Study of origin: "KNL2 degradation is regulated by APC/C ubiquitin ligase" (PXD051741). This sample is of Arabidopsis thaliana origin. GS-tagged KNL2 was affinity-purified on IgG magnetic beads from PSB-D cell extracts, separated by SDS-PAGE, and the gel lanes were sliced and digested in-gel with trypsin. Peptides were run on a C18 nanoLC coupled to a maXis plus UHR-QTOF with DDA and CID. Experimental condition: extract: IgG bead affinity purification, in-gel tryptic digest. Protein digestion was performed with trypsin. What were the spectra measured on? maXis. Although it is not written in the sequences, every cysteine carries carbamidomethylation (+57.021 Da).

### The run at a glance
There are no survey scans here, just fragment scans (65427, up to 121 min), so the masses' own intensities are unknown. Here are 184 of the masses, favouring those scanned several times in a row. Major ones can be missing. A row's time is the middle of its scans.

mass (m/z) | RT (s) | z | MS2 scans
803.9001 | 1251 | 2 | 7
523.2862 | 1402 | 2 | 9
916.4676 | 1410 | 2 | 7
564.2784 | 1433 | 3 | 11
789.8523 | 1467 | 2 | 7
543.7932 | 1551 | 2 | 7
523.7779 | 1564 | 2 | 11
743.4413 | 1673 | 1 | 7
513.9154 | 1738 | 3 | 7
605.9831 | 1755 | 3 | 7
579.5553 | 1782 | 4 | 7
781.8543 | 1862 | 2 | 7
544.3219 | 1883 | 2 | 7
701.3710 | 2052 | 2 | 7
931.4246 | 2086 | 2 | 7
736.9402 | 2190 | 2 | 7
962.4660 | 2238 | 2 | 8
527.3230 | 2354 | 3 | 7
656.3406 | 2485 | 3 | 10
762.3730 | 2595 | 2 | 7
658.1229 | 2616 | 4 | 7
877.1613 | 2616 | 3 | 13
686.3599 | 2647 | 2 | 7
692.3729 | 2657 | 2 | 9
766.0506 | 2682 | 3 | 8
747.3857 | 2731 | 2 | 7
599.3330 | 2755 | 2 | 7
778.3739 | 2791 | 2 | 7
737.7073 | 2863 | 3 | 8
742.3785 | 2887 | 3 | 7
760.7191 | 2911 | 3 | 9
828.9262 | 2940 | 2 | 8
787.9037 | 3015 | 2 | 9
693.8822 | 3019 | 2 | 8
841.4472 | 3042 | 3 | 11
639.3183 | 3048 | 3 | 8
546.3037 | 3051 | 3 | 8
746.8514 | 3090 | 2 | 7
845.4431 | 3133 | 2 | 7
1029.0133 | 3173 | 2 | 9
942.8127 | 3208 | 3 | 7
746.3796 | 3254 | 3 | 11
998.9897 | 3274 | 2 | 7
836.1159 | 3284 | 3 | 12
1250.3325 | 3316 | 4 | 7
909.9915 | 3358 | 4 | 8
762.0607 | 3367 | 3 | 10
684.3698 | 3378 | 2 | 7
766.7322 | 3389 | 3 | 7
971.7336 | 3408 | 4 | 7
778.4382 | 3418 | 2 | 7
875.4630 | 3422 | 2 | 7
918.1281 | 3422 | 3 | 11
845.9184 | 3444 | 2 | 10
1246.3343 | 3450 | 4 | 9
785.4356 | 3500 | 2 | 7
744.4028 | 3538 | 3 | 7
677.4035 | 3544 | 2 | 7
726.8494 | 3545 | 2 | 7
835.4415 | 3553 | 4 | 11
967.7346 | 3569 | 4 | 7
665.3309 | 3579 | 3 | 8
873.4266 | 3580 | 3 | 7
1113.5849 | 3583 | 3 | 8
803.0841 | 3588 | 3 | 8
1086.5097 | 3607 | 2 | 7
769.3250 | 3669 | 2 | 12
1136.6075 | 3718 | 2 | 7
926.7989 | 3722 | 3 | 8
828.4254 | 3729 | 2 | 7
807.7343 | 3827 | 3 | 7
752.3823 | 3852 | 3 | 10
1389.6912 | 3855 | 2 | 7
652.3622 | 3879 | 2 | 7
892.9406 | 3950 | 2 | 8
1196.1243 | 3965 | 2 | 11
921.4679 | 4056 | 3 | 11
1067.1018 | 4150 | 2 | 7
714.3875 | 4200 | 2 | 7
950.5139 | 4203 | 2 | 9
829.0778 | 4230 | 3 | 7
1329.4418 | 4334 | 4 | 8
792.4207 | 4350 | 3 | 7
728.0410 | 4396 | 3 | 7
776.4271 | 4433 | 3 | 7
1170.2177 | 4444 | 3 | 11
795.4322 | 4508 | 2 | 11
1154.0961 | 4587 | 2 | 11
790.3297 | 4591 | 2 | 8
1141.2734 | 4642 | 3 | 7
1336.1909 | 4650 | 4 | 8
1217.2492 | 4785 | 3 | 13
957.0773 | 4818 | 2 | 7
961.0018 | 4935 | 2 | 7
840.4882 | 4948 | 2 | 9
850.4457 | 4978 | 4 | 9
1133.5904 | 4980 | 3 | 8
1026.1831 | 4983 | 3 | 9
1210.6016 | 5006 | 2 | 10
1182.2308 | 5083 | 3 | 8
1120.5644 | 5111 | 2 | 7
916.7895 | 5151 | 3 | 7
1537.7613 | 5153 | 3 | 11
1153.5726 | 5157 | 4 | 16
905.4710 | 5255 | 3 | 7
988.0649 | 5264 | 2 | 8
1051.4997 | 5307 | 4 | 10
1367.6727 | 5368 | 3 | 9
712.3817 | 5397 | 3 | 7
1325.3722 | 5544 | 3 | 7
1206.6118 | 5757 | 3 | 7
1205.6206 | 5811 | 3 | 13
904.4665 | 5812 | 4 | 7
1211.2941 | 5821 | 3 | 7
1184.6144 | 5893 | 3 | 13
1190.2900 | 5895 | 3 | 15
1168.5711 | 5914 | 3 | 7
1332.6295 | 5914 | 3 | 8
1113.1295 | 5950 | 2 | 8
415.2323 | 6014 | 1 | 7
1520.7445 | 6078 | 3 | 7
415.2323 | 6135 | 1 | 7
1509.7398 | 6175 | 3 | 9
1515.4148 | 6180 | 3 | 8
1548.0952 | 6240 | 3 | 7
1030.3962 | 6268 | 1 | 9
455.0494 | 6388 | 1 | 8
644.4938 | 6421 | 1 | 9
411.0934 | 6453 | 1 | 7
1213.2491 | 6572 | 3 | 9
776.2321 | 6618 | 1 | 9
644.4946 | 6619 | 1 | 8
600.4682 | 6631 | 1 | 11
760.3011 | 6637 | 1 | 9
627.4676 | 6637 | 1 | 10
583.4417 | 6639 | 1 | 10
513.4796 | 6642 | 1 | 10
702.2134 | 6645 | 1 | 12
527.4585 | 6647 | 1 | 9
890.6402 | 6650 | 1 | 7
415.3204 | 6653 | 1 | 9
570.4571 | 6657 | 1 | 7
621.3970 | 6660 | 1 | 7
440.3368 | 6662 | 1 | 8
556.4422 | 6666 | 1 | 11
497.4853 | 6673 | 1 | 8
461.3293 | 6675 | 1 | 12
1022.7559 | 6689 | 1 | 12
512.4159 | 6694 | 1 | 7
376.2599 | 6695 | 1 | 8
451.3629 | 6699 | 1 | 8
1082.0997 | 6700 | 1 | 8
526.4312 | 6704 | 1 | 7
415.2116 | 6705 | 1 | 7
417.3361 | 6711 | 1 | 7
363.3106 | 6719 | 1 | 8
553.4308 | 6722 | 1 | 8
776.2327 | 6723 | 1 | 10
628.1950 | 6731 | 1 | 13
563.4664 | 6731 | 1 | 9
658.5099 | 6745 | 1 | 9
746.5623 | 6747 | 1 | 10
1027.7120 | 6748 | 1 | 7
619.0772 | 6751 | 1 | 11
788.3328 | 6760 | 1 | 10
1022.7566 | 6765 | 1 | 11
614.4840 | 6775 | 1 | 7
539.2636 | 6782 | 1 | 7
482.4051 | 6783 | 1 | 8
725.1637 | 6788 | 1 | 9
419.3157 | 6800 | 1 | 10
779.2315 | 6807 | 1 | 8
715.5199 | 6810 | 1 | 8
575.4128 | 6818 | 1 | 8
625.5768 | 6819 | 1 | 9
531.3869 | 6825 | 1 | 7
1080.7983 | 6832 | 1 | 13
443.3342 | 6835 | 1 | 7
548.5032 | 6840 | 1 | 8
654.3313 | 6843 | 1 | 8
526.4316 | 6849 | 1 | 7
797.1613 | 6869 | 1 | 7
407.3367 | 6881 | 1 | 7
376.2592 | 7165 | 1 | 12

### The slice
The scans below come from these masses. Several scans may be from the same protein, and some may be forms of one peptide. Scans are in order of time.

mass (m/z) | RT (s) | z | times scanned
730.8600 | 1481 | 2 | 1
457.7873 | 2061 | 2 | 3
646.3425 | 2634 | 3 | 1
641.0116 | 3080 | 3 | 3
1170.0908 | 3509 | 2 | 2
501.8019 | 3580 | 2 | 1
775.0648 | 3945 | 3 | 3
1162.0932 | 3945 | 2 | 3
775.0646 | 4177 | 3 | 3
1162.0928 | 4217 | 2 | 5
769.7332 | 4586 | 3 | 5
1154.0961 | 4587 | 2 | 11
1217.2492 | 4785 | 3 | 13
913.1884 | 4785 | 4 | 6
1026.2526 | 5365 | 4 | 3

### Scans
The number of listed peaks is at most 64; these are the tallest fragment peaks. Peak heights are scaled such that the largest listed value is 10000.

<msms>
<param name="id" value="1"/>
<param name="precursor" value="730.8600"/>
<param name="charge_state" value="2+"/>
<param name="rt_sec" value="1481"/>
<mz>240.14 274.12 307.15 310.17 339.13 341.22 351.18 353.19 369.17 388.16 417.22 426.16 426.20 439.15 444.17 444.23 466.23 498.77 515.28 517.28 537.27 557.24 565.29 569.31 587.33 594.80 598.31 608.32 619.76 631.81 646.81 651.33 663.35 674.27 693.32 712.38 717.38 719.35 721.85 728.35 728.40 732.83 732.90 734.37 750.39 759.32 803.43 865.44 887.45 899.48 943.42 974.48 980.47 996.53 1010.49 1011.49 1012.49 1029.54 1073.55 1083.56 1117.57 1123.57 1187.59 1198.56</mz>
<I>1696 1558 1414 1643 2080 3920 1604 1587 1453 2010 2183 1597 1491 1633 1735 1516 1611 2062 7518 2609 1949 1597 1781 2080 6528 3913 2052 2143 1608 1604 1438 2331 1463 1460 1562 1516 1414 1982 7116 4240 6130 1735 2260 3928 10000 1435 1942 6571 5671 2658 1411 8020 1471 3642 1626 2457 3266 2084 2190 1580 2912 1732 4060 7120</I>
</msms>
Top hit: CINVSHSFVNQR [very strong]
Interpreted peaks: 750.39 (y6) | 974.48 (y8) | 721.85 (precursor-18(2+)) | 887.45 (y7) | 1187.59 (y10) | 1073.55 (y9) | 417.22 (y3) | 388.16 (b3) | 537.27 (y9(2+)) | 693.32 (b6-18) | 274.12 (b2) | 444.23 (y7(2+)) | 663.35 (y5)

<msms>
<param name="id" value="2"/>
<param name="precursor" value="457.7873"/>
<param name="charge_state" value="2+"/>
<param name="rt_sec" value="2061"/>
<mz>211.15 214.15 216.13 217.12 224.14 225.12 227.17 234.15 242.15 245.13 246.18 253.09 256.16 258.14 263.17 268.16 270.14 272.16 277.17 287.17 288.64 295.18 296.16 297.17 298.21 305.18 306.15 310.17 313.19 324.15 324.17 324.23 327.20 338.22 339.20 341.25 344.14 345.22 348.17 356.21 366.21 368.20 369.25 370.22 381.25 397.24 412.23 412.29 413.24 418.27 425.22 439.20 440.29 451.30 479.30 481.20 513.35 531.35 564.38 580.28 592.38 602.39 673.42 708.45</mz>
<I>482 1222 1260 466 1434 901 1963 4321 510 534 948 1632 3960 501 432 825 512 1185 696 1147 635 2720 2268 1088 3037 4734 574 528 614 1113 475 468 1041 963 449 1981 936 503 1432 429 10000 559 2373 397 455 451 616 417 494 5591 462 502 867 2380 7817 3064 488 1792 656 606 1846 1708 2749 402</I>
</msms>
Top hit: QLAALLASK [very strong]
Interpreted peaks: 366.21 (b4-18) | 479.30 (b5-18) | 418.27 (y4) | 305.18 (y3) | 234.15 (y2) | 256.16 (int(LAA)) | 298.21 (int(ALL)) | 673.42 (y7) | 295.18 (b3-18) | 369.25 (int(LAAL)) | 296.16 (b3-17) | 227.17 (int(LL)) | 592.38 (b6-18) | 531.35 (y5) | 602.39 (y6) | 224.14 (b2-18) | 216.13 (y2-18) | 214.15 (a2) | 272.16 (int(LAS)) | 287.17 (y3-18) | 225.12 (b2-17) | 313.19 (b3) | 242.15 (b2) | 513.35 (y5-18) | 217.12 (y2-17)

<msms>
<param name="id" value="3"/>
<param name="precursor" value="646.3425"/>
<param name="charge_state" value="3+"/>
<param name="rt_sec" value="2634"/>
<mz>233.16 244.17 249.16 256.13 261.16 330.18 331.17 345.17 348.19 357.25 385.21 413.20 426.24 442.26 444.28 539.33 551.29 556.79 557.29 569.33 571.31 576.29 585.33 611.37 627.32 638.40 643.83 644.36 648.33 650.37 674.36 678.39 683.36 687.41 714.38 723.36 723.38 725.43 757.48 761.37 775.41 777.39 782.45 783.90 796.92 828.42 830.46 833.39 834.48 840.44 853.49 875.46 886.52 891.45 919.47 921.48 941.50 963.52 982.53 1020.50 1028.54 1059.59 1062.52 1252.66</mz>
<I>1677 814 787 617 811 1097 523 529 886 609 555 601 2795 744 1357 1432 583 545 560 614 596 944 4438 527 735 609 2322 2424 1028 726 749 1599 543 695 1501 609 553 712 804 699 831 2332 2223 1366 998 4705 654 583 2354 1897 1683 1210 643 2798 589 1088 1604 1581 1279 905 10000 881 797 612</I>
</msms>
Top hit: VSSAGGLLAM[Oxidation]LNEPHPSLK [strong]
Interpreted peaks: 678.39 (y6) | 444.28 (y4) | 921.48 (y8) | 796.92 (y15(2+)) | 674.36 (y12-18(2+)) | 256.13 (b3-18) | 919.47 (y18(2+)) | 683.36 (y12(2+)) | 345.17 (b4)

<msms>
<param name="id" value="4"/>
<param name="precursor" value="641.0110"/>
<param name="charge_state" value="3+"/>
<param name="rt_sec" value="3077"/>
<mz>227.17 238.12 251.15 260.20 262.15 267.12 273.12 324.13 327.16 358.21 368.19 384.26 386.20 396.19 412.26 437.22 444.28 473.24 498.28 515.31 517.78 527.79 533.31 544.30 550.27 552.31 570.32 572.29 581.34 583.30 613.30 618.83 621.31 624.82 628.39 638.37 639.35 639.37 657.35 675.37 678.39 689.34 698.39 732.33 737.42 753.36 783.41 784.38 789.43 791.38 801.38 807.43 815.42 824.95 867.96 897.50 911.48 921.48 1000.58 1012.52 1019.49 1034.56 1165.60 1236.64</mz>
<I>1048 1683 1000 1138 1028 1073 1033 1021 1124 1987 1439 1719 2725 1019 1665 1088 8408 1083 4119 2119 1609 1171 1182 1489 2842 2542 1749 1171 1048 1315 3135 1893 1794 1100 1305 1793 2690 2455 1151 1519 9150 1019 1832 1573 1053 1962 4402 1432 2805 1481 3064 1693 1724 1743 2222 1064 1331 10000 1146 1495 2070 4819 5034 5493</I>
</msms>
Against scan 3, the neutral mass is about 15.99 Da lighter. Shared peaks include that scan's y4, y6 and y8. Shifted by that mass, divided by the ion's charge: scan 3's y12(2+) to 675.37, y18(2+) to 911.48.
Top hit: VSSAGGLLAMLNEPHPSLK [very strong]
Interpreted peaks: 921.48 (y8) | 678.39 (y6) | 444.28 (y4) | 1236.64 (y11) | 1165.60 (y10) | 1034.56 (y9) | 789.43 (y7-18) | 867.96 (y17(2+)) | 618.83 (y11(2+)) | 807.43 (y7) | 517.78 (y9(2+)) | 675.37 (y12(2+)) | 911.48 (y18(2+)) | 583.30 (y10(2+)) | 260.20 (y2) | 327.16 (b4-18) | 227.17 (int(LL)) | 581.34 (y5) | 273.12 (int(SAGG))

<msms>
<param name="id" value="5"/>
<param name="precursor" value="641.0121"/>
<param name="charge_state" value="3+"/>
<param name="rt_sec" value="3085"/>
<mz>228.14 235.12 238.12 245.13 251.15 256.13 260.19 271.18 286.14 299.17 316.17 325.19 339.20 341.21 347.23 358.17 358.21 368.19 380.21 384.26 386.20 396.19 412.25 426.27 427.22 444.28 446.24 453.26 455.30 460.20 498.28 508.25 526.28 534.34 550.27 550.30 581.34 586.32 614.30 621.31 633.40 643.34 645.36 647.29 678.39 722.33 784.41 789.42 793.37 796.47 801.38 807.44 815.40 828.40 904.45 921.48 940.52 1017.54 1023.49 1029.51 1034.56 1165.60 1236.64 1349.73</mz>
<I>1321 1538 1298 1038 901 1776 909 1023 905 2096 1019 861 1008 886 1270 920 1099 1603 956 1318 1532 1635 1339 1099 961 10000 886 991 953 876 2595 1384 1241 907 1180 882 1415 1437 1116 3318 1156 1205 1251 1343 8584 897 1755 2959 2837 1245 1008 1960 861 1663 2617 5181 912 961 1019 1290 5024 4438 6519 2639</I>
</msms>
Same precursor as scan 4 and at about the same time. The peaks in common include that scan's y4, y5, y6, y7, y8, y9, y10 and y11.
Top hit: VSSAGGLLAMLNEPHPSLK [very strong]
Interpreted peaks: 444.28 (y4) | 678.39 (y6) | 1236.64 (y11) | 921.48 (y8) | 1034.56 (y9) | 1165.60 (y10) | 789.42 (y7-18) | 1349.73 (y12) | 904.45 (y8-17) | 299.17 (int(AGGL)) | 807.44 (y7) | 256.13 (b3-18) | 235.12 (int(PH)) | 581.34 (y5) | 228.14 (int(LN)) | 347.23 (y3) | 426.27 (y4-18) | 316.17 (int(LAM)) | 1017.54 (y9-17) | 260.19 (y2)

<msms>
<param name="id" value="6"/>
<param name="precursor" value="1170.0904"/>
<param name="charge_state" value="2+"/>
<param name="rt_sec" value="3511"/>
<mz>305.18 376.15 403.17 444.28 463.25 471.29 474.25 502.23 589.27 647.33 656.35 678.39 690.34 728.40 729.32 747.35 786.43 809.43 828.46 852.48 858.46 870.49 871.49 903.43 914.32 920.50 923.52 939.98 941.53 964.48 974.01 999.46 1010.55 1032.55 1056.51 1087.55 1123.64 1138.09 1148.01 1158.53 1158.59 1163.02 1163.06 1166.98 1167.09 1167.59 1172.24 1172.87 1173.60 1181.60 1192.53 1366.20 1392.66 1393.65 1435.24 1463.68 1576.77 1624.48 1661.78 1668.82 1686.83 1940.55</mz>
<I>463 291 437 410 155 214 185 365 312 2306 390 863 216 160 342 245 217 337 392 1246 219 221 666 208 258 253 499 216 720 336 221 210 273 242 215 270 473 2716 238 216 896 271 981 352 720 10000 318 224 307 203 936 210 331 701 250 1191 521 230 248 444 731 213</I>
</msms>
Top hit: [Acetyl]-AAAM[Oxidation]VSSAGGLLAM[Oxidation]LNEPHPSLK [strong]
Interpreted peaks: 1138.09 (precursor-64(2+)) | 1158.59 (b13) | 678.39 (y6) | 403.17 (b4) | 444.28 (y4) | 502.23 (b5) | 729.32 (b8-18) | 589.27 (b6) | 1087.55 (b12) | 1661.78 (b17) | 1181.60 (y10)

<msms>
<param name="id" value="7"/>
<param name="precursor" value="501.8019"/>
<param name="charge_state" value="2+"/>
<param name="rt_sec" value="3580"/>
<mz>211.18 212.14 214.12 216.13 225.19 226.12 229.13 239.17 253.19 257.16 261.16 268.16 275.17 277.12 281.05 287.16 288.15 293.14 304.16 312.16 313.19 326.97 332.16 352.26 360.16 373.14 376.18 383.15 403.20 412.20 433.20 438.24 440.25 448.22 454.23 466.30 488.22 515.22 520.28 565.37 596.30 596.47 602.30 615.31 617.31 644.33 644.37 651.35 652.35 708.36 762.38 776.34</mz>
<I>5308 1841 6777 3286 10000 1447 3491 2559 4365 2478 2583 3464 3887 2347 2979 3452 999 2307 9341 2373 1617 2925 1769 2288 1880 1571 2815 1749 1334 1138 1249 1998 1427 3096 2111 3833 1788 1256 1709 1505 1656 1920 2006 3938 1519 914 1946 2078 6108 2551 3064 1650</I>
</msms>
Top hit: [Delta:H(2)C(2)]-LLVNVYQK [strong]
Interpreted peaks: 225.19 (a2) | 253.19 (b2) | 275.17 (y2) | 466.30 (b4) | 257.16 (y2-18) | 352.26 (b3) | 651.35 (y5) | 438.24 (y3) | 520.28 (y4-17) | 313.19 (int(VNV)) | 565.37 (b5)

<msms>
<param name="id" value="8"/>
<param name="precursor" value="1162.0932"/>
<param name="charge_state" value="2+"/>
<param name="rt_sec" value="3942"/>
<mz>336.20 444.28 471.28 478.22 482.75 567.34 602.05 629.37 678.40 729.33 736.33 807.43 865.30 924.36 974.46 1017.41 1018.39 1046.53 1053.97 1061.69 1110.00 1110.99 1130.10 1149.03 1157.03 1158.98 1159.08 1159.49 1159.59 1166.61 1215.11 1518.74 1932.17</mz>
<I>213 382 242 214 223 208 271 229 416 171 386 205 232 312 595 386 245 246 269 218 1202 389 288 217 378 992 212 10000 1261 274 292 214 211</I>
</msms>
Against scan 5, this peptide measures about 402.16 Da heavier. Shared peaks include scan 5's y4, y6 and y7.
Top hit: [Acetyl]-AAAM[Oxidation]VSSAGGLLAMLNEPHPSLK [weak]
Interpreted peaks: 974.46 (b11) | 678.40 (y6) | 444.28 (y4) | 1130.10 (precursor-64(2+)) | 807.43 (y7) | 729.33 (b8-18)

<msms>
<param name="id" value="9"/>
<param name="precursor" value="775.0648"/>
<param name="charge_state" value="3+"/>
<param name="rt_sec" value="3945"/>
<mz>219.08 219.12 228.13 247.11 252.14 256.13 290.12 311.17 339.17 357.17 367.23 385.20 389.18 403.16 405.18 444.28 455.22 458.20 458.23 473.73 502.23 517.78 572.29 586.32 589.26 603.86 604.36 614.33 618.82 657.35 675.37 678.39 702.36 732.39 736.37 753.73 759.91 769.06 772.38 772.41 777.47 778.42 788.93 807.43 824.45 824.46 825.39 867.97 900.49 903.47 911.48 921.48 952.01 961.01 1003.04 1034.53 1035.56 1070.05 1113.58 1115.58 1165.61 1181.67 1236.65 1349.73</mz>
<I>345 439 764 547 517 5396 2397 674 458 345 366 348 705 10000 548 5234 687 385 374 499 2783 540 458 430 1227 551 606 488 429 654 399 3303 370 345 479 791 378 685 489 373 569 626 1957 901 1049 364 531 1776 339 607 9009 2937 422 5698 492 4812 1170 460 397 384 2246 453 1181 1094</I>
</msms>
Relative to scan 6, this peptide measures about 15.99 Da lighter. Shared peaks include scan 6's b4, b5, b6, y4 and y6. Moved by the same mass: scan 6's y10 to 1165.61.
Top hit: [Acetyl]-AAAM[Oxidation]VSSAGGLLAMLNEPHPSLK [very strong]
Interpreted peaks: 403.16 (b4) | 911.48 (y18(2+)) | 961.01 (y19(2+)) | 256.13 (b3) | 444.28 (y4) | 1034.53 (y20(2+)) | 678.39 (y6) | 921.48 (y8) | 502.23 (b5) | 290.12 (int(AAM[Oxidation])) | 1165.61 (y10) | 788.93 (y15(2+)) | 867.97 (y17(2+)) | 589.26 (b6) | 1236.65 (y11) | 1349.73 (y12) | 824.45 (y16(2+)) | 807.43 (y7) | 753.73 (precursor-64(3+)) | 228.13 (a3) | 389.18 (int(AAM[Oxidation]V)) | 769.06 (precursor-18(3+)) | 903.47 (y8-18) | 405.18 (int(AM[Oxidation]VS)) | 247.11 (int(M[Oxidation]V)) | 1070.05 (y21(2+)) | 339.17 (b4-64) | 219.12 (int(M[Oxidation]V-28)) | 618.82 (y11(2+)) | 952.01 (y19-18(2+)) | 219.08 (int(AM[Oxidation])) | 357.17 (int(LNE))

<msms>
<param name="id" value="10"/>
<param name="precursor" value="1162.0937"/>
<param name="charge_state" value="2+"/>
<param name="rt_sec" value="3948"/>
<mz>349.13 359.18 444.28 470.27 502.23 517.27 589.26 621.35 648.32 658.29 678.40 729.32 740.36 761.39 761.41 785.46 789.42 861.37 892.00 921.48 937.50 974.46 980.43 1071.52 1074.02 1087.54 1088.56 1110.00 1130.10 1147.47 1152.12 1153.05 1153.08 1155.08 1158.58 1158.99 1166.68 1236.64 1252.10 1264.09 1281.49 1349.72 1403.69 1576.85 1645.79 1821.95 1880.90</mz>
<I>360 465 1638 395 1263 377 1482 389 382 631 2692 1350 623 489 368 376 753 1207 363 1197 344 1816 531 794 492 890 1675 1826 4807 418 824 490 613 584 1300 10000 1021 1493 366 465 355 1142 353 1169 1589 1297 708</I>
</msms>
Same neutral mass as scan 9, in a different charge state and at about the same time. The peaks in common include that scan's b5, b6, y4, y6, y8, y11 and y12.
Top hit: [Acetyl]-AAAM[Oxidation]VSSAGGLLAMLNEPHPSLK [strong]
Interpreted peaks: 1130.10 (precursor-64(2+)) | 678.40 (y6) | 974.46 (b11) | 444.28 (y4) | 1645.79 (b17) | 1236.64 (y11) | 589.26 (b6) | 729.32 (b8-18) | 1158.58 (b13) | 1821.95 (y18) | 502.23 (b5) | 861.37 (b10) | 921.48 (y8) | 1576.85 (y15) | 1349.72 (y12) | 1087.54 (b12) | 789.42 (y7-18) | 658.29 (b7-18) | 740.36 (b9-64) | 1153.08 (precursor-18(2+))

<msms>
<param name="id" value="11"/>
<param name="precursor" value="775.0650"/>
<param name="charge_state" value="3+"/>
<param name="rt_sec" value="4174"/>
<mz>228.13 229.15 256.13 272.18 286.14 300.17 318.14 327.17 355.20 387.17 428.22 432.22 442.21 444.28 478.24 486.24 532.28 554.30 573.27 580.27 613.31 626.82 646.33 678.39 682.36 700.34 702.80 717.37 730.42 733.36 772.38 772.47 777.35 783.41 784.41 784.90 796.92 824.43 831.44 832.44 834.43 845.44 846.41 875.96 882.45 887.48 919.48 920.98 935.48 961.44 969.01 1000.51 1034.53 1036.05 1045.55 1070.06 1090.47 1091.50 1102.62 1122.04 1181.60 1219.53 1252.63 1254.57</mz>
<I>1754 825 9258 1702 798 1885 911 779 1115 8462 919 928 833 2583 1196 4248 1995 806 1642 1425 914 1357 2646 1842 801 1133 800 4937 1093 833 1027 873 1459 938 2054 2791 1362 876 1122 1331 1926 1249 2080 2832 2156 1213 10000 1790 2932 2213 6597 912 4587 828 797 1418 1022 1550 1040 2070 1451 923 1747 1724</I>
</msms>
The same precursor as scan 9, but 4 min later. A modification may sit on another residue here, which would move the fragments between the two sites. Recurring here: scan 9's b3, y4, y6, y20(2+) and y21(2+).
Top hit: [Acetyl]-AAAMVSSAGGLLAM[Oxidation]LNEPHPSLK [very strong]
Interpreted peaks: 919.48 (y18(2+)) | 256.13 (b3) | 387.17 (b4) | 969.01 (y19(2+)) | 1034.53 (y20(2+)) | 486.24 (b5) | 875.96 (y17(2+)) | 444.28 (y4) | 532.28 (int(PHPSL)) | 678.39 (y6) | 228.13 (a3) | 1252.63 (y11) | 573.27 (b6) | 1181.60 (y10) | 1070.06 (y21(2+)) | 796.92 (y15(2+)) | 626.82 (y11(2+)) | 832.44 (y16(2+)) | 887.48 (y18-64(2+))

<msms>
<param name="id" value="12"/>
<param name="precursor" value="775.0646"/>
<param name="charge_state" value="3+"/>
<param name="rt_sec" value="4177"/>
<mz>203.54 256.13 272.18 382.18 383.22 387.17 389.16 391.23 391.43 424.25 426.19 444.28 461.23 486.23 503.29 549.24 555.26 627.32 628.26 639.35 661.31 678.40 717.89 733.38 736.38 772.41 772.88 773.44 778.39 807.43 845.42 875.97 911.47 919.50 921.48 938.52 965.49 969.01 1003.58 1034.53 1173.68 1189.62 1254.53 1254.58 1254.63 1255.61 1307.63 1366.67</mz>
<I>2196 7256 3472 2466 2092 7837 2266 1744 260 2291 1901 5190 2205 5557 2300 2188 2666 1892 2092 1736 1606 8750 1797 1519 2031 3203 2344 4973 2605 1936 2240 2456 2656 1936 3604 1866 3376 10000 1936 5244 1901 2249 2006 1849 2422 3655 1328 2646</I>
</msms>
The same precursor as scan 9, but 4 min later. A modification may sit on another residue here, which would move the fragments between the two sites. The peaks in common include scan 9's b3, y4, y6, y7, y8 and y20(2+).
Top hit: [Acetyl]-AAAMVSSAGGLLAM[Oxidation]LNEPHPSLK [strong]
Interpreted peaks: 969.01 (y19(2+)) | 678.40 (y6) | 387.17 (b4) | 256.13 (b3) | 486.23 (b5) | 1034.53 (y20(2+)) | 444.28 (y4) | 921.48 (y8) | 555.26 (b6-18) | 875.97 (y17(2+)) | 807.43 (y7)

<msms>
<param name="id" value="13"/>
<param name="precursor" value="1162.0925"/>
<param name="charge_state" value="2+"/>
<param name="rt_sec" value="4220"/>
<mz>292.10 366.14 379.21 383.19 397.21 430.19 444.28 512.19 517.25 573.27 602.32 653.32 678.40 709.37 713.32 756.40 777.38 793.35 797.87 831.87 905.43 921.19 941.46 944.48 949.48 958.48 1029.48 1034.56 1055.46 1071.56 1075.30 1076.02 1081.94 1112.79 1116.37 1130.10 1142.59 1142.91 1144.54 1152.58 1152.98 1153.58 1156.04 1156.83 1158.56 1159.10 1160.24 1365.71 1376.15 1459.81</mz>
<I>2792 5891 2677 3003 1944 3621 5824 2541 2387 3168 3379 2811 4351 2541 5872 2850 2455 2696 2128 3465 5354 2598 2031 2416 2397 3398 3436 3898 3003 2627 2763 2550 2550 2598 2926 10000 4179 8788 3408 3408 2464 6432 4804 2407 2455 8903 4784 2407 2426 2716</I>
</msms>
Same neutral mass as scan 11, at another charge. The peaks in common include that scan's b6, y4 and y6.
Top hit: [Acetyl]-AAAMVSSAGGLLAM[Oxidation]LNEPHPSLK [strong]
Interpreted peaks: 1130.10 (precursor-64(2+)) | 1153.58 (precursor-17(2+)) | 713.32 (b8-18) | 444.28 (y4) | 678.40 (y6) | 1142.59 (b13) | 1034.56 (y9) | 958.48 (b11) | 573.27 (b6) | 1071.56 (b12) | 1365.71 (y12)

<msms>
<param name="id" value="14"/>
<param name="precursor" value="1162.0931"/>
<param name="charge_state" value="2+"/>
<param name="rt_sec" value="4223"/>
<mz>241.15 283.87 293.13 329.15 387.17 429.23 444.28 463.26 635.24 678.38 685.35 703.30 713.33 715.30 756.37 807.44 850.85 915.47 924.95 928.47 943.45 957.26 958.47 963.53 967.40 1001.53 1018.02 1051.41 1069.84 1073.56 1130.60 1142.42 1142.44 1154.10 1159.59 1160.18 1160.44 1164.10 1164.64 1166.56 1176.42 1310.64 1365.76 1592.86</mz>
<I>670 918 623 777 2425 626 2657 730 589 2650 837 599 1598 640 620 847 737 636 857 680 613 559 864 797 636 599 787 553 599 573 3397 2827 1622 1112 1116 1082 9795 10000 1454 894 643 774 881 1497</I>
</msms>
Same neutral mass as scan 12, at another charge. The peaks in common include scan 12's b4, y4, y6 and y7.
Top hit: [Acetyl]-AAAMVSSAGGLLAM[Oxidation]LNEPHPSLK [strong]
Interpreted peaks: 444.28 (y4) | 678.38 (y6) | 387.17 (b4) | 713.33 (b8-18) | 1592.86 (y15) | 958.47 (b11) | 807.44 (y7)

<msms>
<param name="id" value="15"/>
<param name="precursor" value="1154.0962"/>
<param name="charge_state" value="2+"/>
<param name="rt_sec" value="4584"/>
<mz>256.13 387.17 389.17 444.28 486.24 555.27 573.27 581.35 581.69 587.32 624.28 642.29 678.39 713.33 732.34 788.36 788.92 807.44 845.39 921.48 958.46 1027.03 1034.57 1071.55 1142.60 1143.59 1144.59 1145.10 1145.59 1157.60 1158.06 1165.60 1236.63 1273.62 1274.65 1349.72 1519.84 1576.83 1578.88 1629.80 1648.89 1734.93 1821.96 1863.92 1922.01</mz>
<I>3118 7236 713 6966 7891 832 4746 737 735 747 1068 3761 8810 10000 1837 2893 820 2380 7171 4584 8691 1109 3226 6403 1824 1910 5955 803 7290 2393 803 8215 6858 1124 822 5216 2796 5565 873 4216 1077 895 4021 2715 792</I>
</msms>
Compared with scan 13, the neutral mass is about 15.99 Da lighter. The peaks in common include that scan's b6, b11, b12, b13, y4, y6 and y9. Moved by the same mass: that scan's y12 to 1349.72.
Top hit: [Acetyl]-AAAMVSSAGGLLAMLNEPHPSLK [very strong]
Interpreted peaks: 713.33 (b8-18) | 678.39 (y6) | 958.46 (b11) | 1165.60 (y10) | 486.24 (b5) | 1145.59 (precursor-17(2+)) | 387.17 (b4) | 845.39 (b10) | 444.28 (y4) | 1236.63 (y11) | 1071.55 (b12) | 1576.83 (y15) | 1349.72 (y12) | 573.27 (b6) | 921.48 (y8) | 1629.80 (b17) | 1821.96 (y18) | 642.29 (b7-18) | 1034.57 (y9) | 256.13 (b3) | 788.36 (b9) | 1519.84 (y14) | 1863.92 (b19) | 807.44 (y7) | 1143.59 (b13+i) | 1142.60 (b13) | 1273.62 (b14) | 1734.93 (y17) | 555.27 (b6-18) | 788.92 (y15(2+)) | 1145.10 (precursor-18(2+)) | 581.35 (y5)

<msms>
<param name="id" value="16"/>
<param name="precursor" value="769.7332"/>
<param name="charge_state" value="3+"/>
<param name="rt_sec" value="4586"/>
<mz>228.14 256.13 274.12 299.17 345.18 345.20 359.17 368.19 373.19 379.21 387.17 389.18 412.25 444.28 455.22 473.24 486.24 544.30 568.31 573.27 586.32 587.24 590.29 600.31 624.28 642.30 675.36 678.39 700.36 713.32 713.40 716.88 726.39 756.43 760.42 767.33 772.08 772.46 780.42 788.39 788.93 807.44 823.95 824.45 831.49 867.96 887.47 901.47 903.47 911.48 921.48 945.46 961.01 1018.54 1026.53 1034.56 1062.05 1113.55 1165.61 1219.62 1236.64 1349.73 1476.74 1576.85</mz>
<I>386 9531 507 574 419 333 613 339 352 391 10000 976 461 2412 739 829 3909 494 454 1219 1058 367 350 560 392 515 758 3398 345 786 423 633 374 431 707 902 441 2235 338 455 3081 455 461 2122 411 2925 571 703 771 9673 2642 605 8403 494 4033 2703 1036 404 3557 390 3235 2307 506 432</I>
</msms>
Same neutral mass as scan 15, at another charge and at about the same time. Recurring here: scan 15's y7, y8, y9, y10, y11, y12, y15 and y15(2+).
Top hit: [Acetyl]-AAAMVSSAGGLLAMLNEPHPSLK [very strong]
Interpreted peaks: 387.17 (b4) | 911.48 (y18(2+)) | 256.13 (b3) | 961.01 (y19(2+)) | 1026.53 (y20(2+)) | 486.24 (b5) | 1165.61 (y10) | 678.39 (y6) | 1236.64 (y11) | 788.93 (y15(2+)) | 867.96 (y17(2+)) | 1034.56 (y9) | 921.48 (y8) | 444.28 (y4) | 1349.73 (y12) | 824.45 (y16(2+)) | 573.27 (b6) | 1062.05 (y21(2+)) | 713.32 (b8-18) | 903.47 (y8-18) | 675.36 (y12(2+)) | 760.42 (y14(2+)) | 359.17 (a4) | 299.17 (int(AGGL)) | 642.30 (b7-18) | 274.12 (int(AAM)) | 807.44 (y7) | 1576.85 (y15) | 345.18 (int(VSSA)) | 1219.62 (y11-17) | 228.14 (a3) | 780.42 (y15-17(2+))

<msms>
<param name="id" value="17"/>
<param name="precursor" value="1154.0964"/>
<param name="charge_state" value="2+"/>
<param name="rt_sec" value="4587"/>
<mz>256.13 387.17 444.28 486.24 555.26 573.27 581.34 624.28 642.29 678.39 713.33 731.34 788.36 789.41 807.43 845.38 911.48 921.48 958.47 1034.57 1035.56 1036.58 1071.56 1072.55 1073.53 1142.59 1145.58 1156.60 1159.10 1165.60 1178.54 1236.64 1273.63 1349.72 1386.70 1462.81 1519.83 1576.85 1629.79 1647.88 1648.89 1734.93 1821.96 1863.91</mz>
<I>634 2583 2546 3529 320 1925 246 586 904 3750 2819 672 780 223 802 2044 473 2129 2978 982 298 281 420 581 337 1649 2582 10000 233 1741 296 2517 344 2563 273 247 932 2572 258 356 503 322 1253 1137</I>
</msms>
The same precursor as scan 15 and at about the same time. Shared peaks include scan 15's y9, y10, y11, y12, y14, y15, y17 and y18.
Top hit: [Acetyl]-AAAMVSSAGGLLAMLNEPHPSLK [very strong]
Interpreted peaks: 678.39 (y6) | 486.24 (b5) | 958.47 (b11) | 713.33 (b8-18) | 387.17 (b4) | 1145.58 (precursor-17(2+)) | 1576.85 (y15) | 1349.72 (y12) | 444.28 (y4) | 1236.64 (y11) | 921.48 (y8) | 845.38 (b10) | 573.27 (b6) | 1165.60 (y10) | 1142.59 (b13) | 1821.96 (y18) | 1863.91 (b19) | 1034.57 (y9) | 1519.83 (y14) | 642.29 (b7-18) | 807.43 (y7) | 788.36 (b9) | 731.34 (b8) | 256.13 (b3) | 1648.89 (y16+i) | 911.48 (y18(2+)) | 1071.56 (b12) | 1647.88 (y16) | 1273.63 (b14) | 1734.93 (y17) | 555.26 (b6-18) | 1386.70 (b15) | 1629.79 (b17) | 1462.81 (y13) | 581.34 (y5)

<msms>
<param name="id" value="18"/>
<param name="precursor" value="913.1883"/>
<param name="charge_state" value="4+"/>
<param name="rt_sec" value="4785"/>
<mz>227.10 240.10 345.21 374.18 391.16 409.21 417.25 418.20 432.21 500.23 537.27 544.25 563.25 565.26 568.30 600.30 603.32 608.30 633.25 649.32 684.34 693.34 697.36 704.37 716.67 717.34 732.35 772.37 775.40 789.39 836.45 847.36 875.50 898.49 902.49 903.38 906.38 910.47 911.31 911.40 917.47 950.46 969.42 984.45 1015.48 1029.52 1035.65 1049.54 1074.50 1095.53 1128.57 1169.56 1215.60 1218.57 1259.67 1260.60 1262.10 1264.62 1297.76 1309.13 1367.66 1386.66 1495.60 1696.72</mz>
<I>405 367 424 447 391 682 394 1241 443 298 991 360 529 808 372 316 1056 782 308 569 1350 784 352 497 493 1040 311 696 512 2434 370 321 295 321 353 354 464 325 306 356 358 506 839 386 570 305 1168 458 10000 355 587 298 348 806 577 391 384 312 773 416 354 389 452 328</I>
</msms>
Top hit: LVDQFWPEISTSVPIIESLYEDEEFDQHQR [strong]
Interpreted peaks: 1074.50 (y17(2+)) | 789.39 (b6) | 603.32 (b5) | 969.42 (y15(2+)) | 772.37 (b6-17) | 1128.57 (b9) | 1015.48 (b8) | 716.67 (y17(3+)) | 1495.60 (y11) | 1309.13 (y22-18(2+)) | 227.10 (int(PE)) | 391.16 (int(DQF)) | 1386.66 (b12-17) | 568.30 (y4) | 1215.60 (b10)

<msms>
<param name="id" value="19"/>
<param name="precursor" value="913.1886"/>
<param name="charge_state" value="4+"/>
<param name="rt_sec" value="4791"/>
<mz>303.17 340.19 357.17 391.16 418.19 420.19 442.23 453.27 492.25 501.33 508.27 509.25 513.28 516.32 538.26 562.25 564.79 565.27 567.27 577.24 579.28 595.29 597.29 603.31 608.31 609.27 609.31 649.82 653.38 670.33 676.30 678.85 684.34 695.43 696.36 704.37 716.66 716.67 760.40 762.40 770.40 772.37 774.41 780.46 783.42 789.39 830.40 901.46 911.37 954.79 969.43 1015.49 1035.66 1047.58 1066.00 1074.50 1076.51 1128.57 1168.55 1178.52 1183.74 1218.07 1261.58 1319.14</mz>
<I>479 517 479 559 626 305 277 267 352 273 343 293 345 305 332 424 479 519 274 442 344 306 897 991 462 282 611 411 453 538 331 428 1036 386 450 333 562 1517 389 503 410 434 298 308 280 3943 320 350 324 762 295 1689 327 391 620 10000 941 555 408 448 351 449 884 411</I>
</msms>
Same precursor as scan 18 and at about the same time. Shared peaks include that scan's b5, b6, b8, b9, y15(2+), y17(2+) and y17(3+).
Top hit: LVDQFWPEISTSVPIIESLYEDEEFDQHQR [strong]
Interpreted peaks: 1074.50 (y17(2+)) | 789.39 (b6) | 1015.49 (b8) | 716.67 (y17(3+)) | 603.31 (b5) | 1261.58 (y21(2+)) | 1066.00 (y17-17(2+)) | 391.16 (int(DQF)) | 1128.57 (b9) | 340.19 (int(PEI)) | 303.17 (y2) | 653.38 (int(PIIESL)) | 1218.07 (y20(2+)) | 577.24 (int(DQFW)) | 772.37 (b6-17) | 830.40 (y6) | 969.43 (y15(2+)) | 453.27 (int(PIIE))

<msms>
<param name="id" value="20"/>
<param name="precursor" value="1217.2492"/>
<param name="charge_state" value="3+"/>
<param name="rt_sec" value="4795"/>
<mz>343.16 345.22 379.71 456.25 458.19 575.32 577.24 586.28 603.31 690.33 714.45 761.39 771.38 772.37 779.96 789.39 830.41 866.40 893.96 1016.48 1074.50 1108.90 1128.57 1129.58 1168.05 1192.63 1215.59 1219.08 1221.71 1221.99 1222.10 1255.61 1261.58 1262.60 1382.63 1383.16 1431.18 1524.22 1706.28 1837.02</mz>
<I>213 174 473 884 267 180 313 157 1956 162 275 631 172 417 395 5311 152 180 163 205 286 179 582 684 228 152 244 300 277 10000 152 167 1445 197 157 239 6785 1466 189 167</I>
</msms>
Same neutral mass as scan 19, in a different charge state and at about the same time. Shared peaks include that scan's b5, b6, b9, y17(2+) and y21(2+).
Top hit: LVDQFWPEISTSVPIIESLYEDEEFDQHQR [weak]
Interpreted peaks: 1431.18 (y24(2+)) | 789.39 (b6) | 603.31 (b5) | 1524.22 (y25(2+)) | 1261.58 (y21(2+)) | 456.25 (b4) | 1129.58 (b9+i) | 761.39 (a6) | 1128.57 (b9) | 772.37 (b6-17) | 577.24 (int(DQFW)) | 1074.50 (y17(2+)) | 1215.59 (b10) | 343.16 (int(VDQ)) | 575.32 (a5) | 771.38 (b6-18) | 586.28 (b5-17) | 1382.63 (y23(2+))

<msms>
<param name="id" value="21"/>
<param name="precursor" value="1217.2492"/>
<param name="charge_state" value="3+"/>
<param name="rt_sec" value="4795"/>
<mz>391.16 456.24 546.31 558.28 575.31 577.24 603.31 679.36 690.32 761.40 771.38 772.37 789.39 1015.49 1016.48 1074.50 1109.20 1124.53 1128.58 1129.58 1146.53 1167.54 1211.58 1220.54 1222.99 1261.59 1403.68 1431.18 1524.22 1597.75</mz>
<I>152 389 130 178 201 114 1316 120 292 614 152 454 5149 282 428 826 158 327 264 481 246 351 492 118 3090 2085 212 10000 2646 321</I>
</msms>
The same neutral mass as scan 19, at another charge and at about the same time. Shared peaks include scan 19's b5, b6, b8, b9, y17(2+) and y21(2+).
Top hit: LVDQFWPEISTSVPIIESLYEDEEFDQHQR [strong]
Interpreted peaks: 1431.18 (y24(2+)) | 789.39 (b6) | 1524.22 (y25(2+)) | 1261.59 (y21(2+)) | 603.31 (b5) | 1074.50 (y17(2+)) | 761.40 (a6) | 1211.58 (precursor-17(3+)) | 772.37 (b6-17) | 456.24 (b4) | 1167.54 (y19(2+)) | 1597.75 (y26(2+)) | 1015.49 (b8) | 1128.58 (b9) | 1146.53 (y28(3+)) | 1403.68 (b12) | 771.38 (b6-18) | 391.16 (int(DQF)) | 577.24 (int(DQFW))

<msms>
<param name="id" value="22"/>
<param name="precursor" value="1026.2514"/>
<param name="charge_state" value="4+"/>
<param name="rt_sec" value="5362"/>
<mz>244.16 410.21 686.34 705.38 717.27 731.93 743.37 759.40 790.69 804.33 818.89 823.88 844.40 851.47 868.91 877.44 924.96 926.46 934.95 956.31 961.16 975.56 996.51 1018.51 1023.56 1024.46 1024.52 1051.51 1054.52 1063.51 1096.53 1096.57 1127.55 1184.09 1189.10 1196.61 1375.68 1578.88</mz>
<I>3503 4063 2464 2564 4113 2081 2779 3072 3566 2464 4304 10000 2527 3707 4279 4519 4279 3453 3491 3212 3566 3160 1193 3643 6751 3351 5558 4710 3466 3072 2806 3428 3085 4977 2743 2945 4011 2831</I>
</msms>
Top hit: VFYYLGELNDSLSYALGAGSLFDVSEDSDYIHTLLSK [weak]
Interpreted peaks: 1184.09 (y22(2+)) | 410.21 (b3) | 934.95 (y16(2+)) | 1054.52 (y19-18(2+)) | 1127.55 (y21(2+)) | 1063.51 (y19(2+)) | 743.37 (b6) | 686.34 (b5)

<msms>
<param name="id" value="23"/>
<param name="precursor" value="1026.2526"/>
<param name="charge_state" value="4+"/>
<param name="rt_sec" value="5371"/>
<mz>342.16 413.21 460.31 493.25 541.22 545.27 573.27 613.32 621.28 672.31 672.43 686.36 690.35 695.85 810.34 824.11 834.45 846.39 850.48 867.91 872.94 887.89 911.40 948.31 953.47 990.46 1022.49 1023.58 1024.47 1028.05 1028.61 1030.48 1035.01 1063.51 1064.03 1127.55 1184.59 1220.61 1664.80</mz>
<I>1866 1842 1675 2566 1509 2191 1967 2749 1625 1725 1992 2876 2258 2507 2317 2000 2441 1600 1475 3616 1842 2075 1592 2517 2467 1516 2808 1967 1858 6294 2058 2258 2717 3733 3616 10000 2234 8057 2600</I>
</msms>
Top hit: VFYYLGELNDSLSYALGAGSLFDVSEDSDYIHTLLSK [weak]
Interpreted peaks: 1127.55 (y21(2+)) | 1063.51 (y19(2+)) | 686.36 (b5) | 1035.01 (y18(2+)) | 1664.80 (b14) | 690.35 (y18(3+)) | 545.27 (a4) | 573.27 (b4) | 460.31 (y4)

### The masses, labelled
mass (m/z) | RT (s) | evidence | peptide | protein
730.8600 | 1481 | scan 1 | CINVSHSFVNQR | RPN2B
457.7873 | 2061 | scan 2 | QLAALLASK | RPN2B
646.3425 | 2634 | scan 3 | VSSAGGLLAM[Oxidation]LNEPHPSLK | RPN2B
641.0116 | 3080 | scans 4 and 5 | VSSAGGLLAMLNEPHPSLK | RPN2B
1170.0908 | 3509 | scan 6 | [Acetyl]-AAAM[Oxidation]VSSAGGLLAM[Oxidation]LNEPHPSLK | RPN2B
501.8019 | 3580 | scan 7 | [Delta:H(2)C(2)]-LLVNVYQK | RPN2B
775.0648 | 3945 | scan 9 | [Acetyl]-AAAM[Oxidation]VSSAGGLLAMLNEPHPSLK | RPN2B
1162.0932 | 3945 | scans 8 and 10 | [Acetyl]-AAAM[Oxidation]VSSAGGLLAMLNEPHPSLK | RPN2B
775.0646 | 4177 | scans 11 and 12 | [Acetyl]-AAAMVSSAGGLLAM[Oxidation]LNEPHPSLK | RPN2B
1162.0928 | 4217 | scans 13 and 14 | [Acetyl]-AAAMVSSAGGLLAM[Oxidation]LNEPHPSLK | RPN2B
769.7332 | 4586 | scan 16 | [Acetyl]-AAAMVSSAGGLLAMLNEPHPSLK | RPN2B
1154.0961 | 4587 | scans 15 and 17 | [Acetyl]-AAAMVSSAGGLLAMLNEPHPSLK | RPN2B
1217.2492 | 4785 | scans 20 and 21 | LVDQFWPEISTSVPIIESLYEDEEFDQHQR | RPN2B
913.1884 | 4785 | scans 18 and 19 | LVDQFWPEISTSVPIIESLYEDEEFDQHQR | RPN2B
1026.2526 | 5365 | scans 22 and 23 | VFYYLGELNDSLSYALGAGSLFDVSEDSDYIHTLLSK (uncertain) | RPN2B, if the peptide is right

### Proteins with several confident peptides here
- Scans 1, 2, 3, 4, 5, 6, 7, 9, 10, 11, 12, 13, 14, 15, 16, 17, 18, 19 and 21: 6 peptides of 26S proteasome non-ATPase regulatory subunit 1 homolog B (RPN2B, Q9MAT0). These scans cover residues 2-24, 34-72, 184-195 and 204-211 of its 1001 residues. Scans 8, 20, 22 and 23 may belong here too.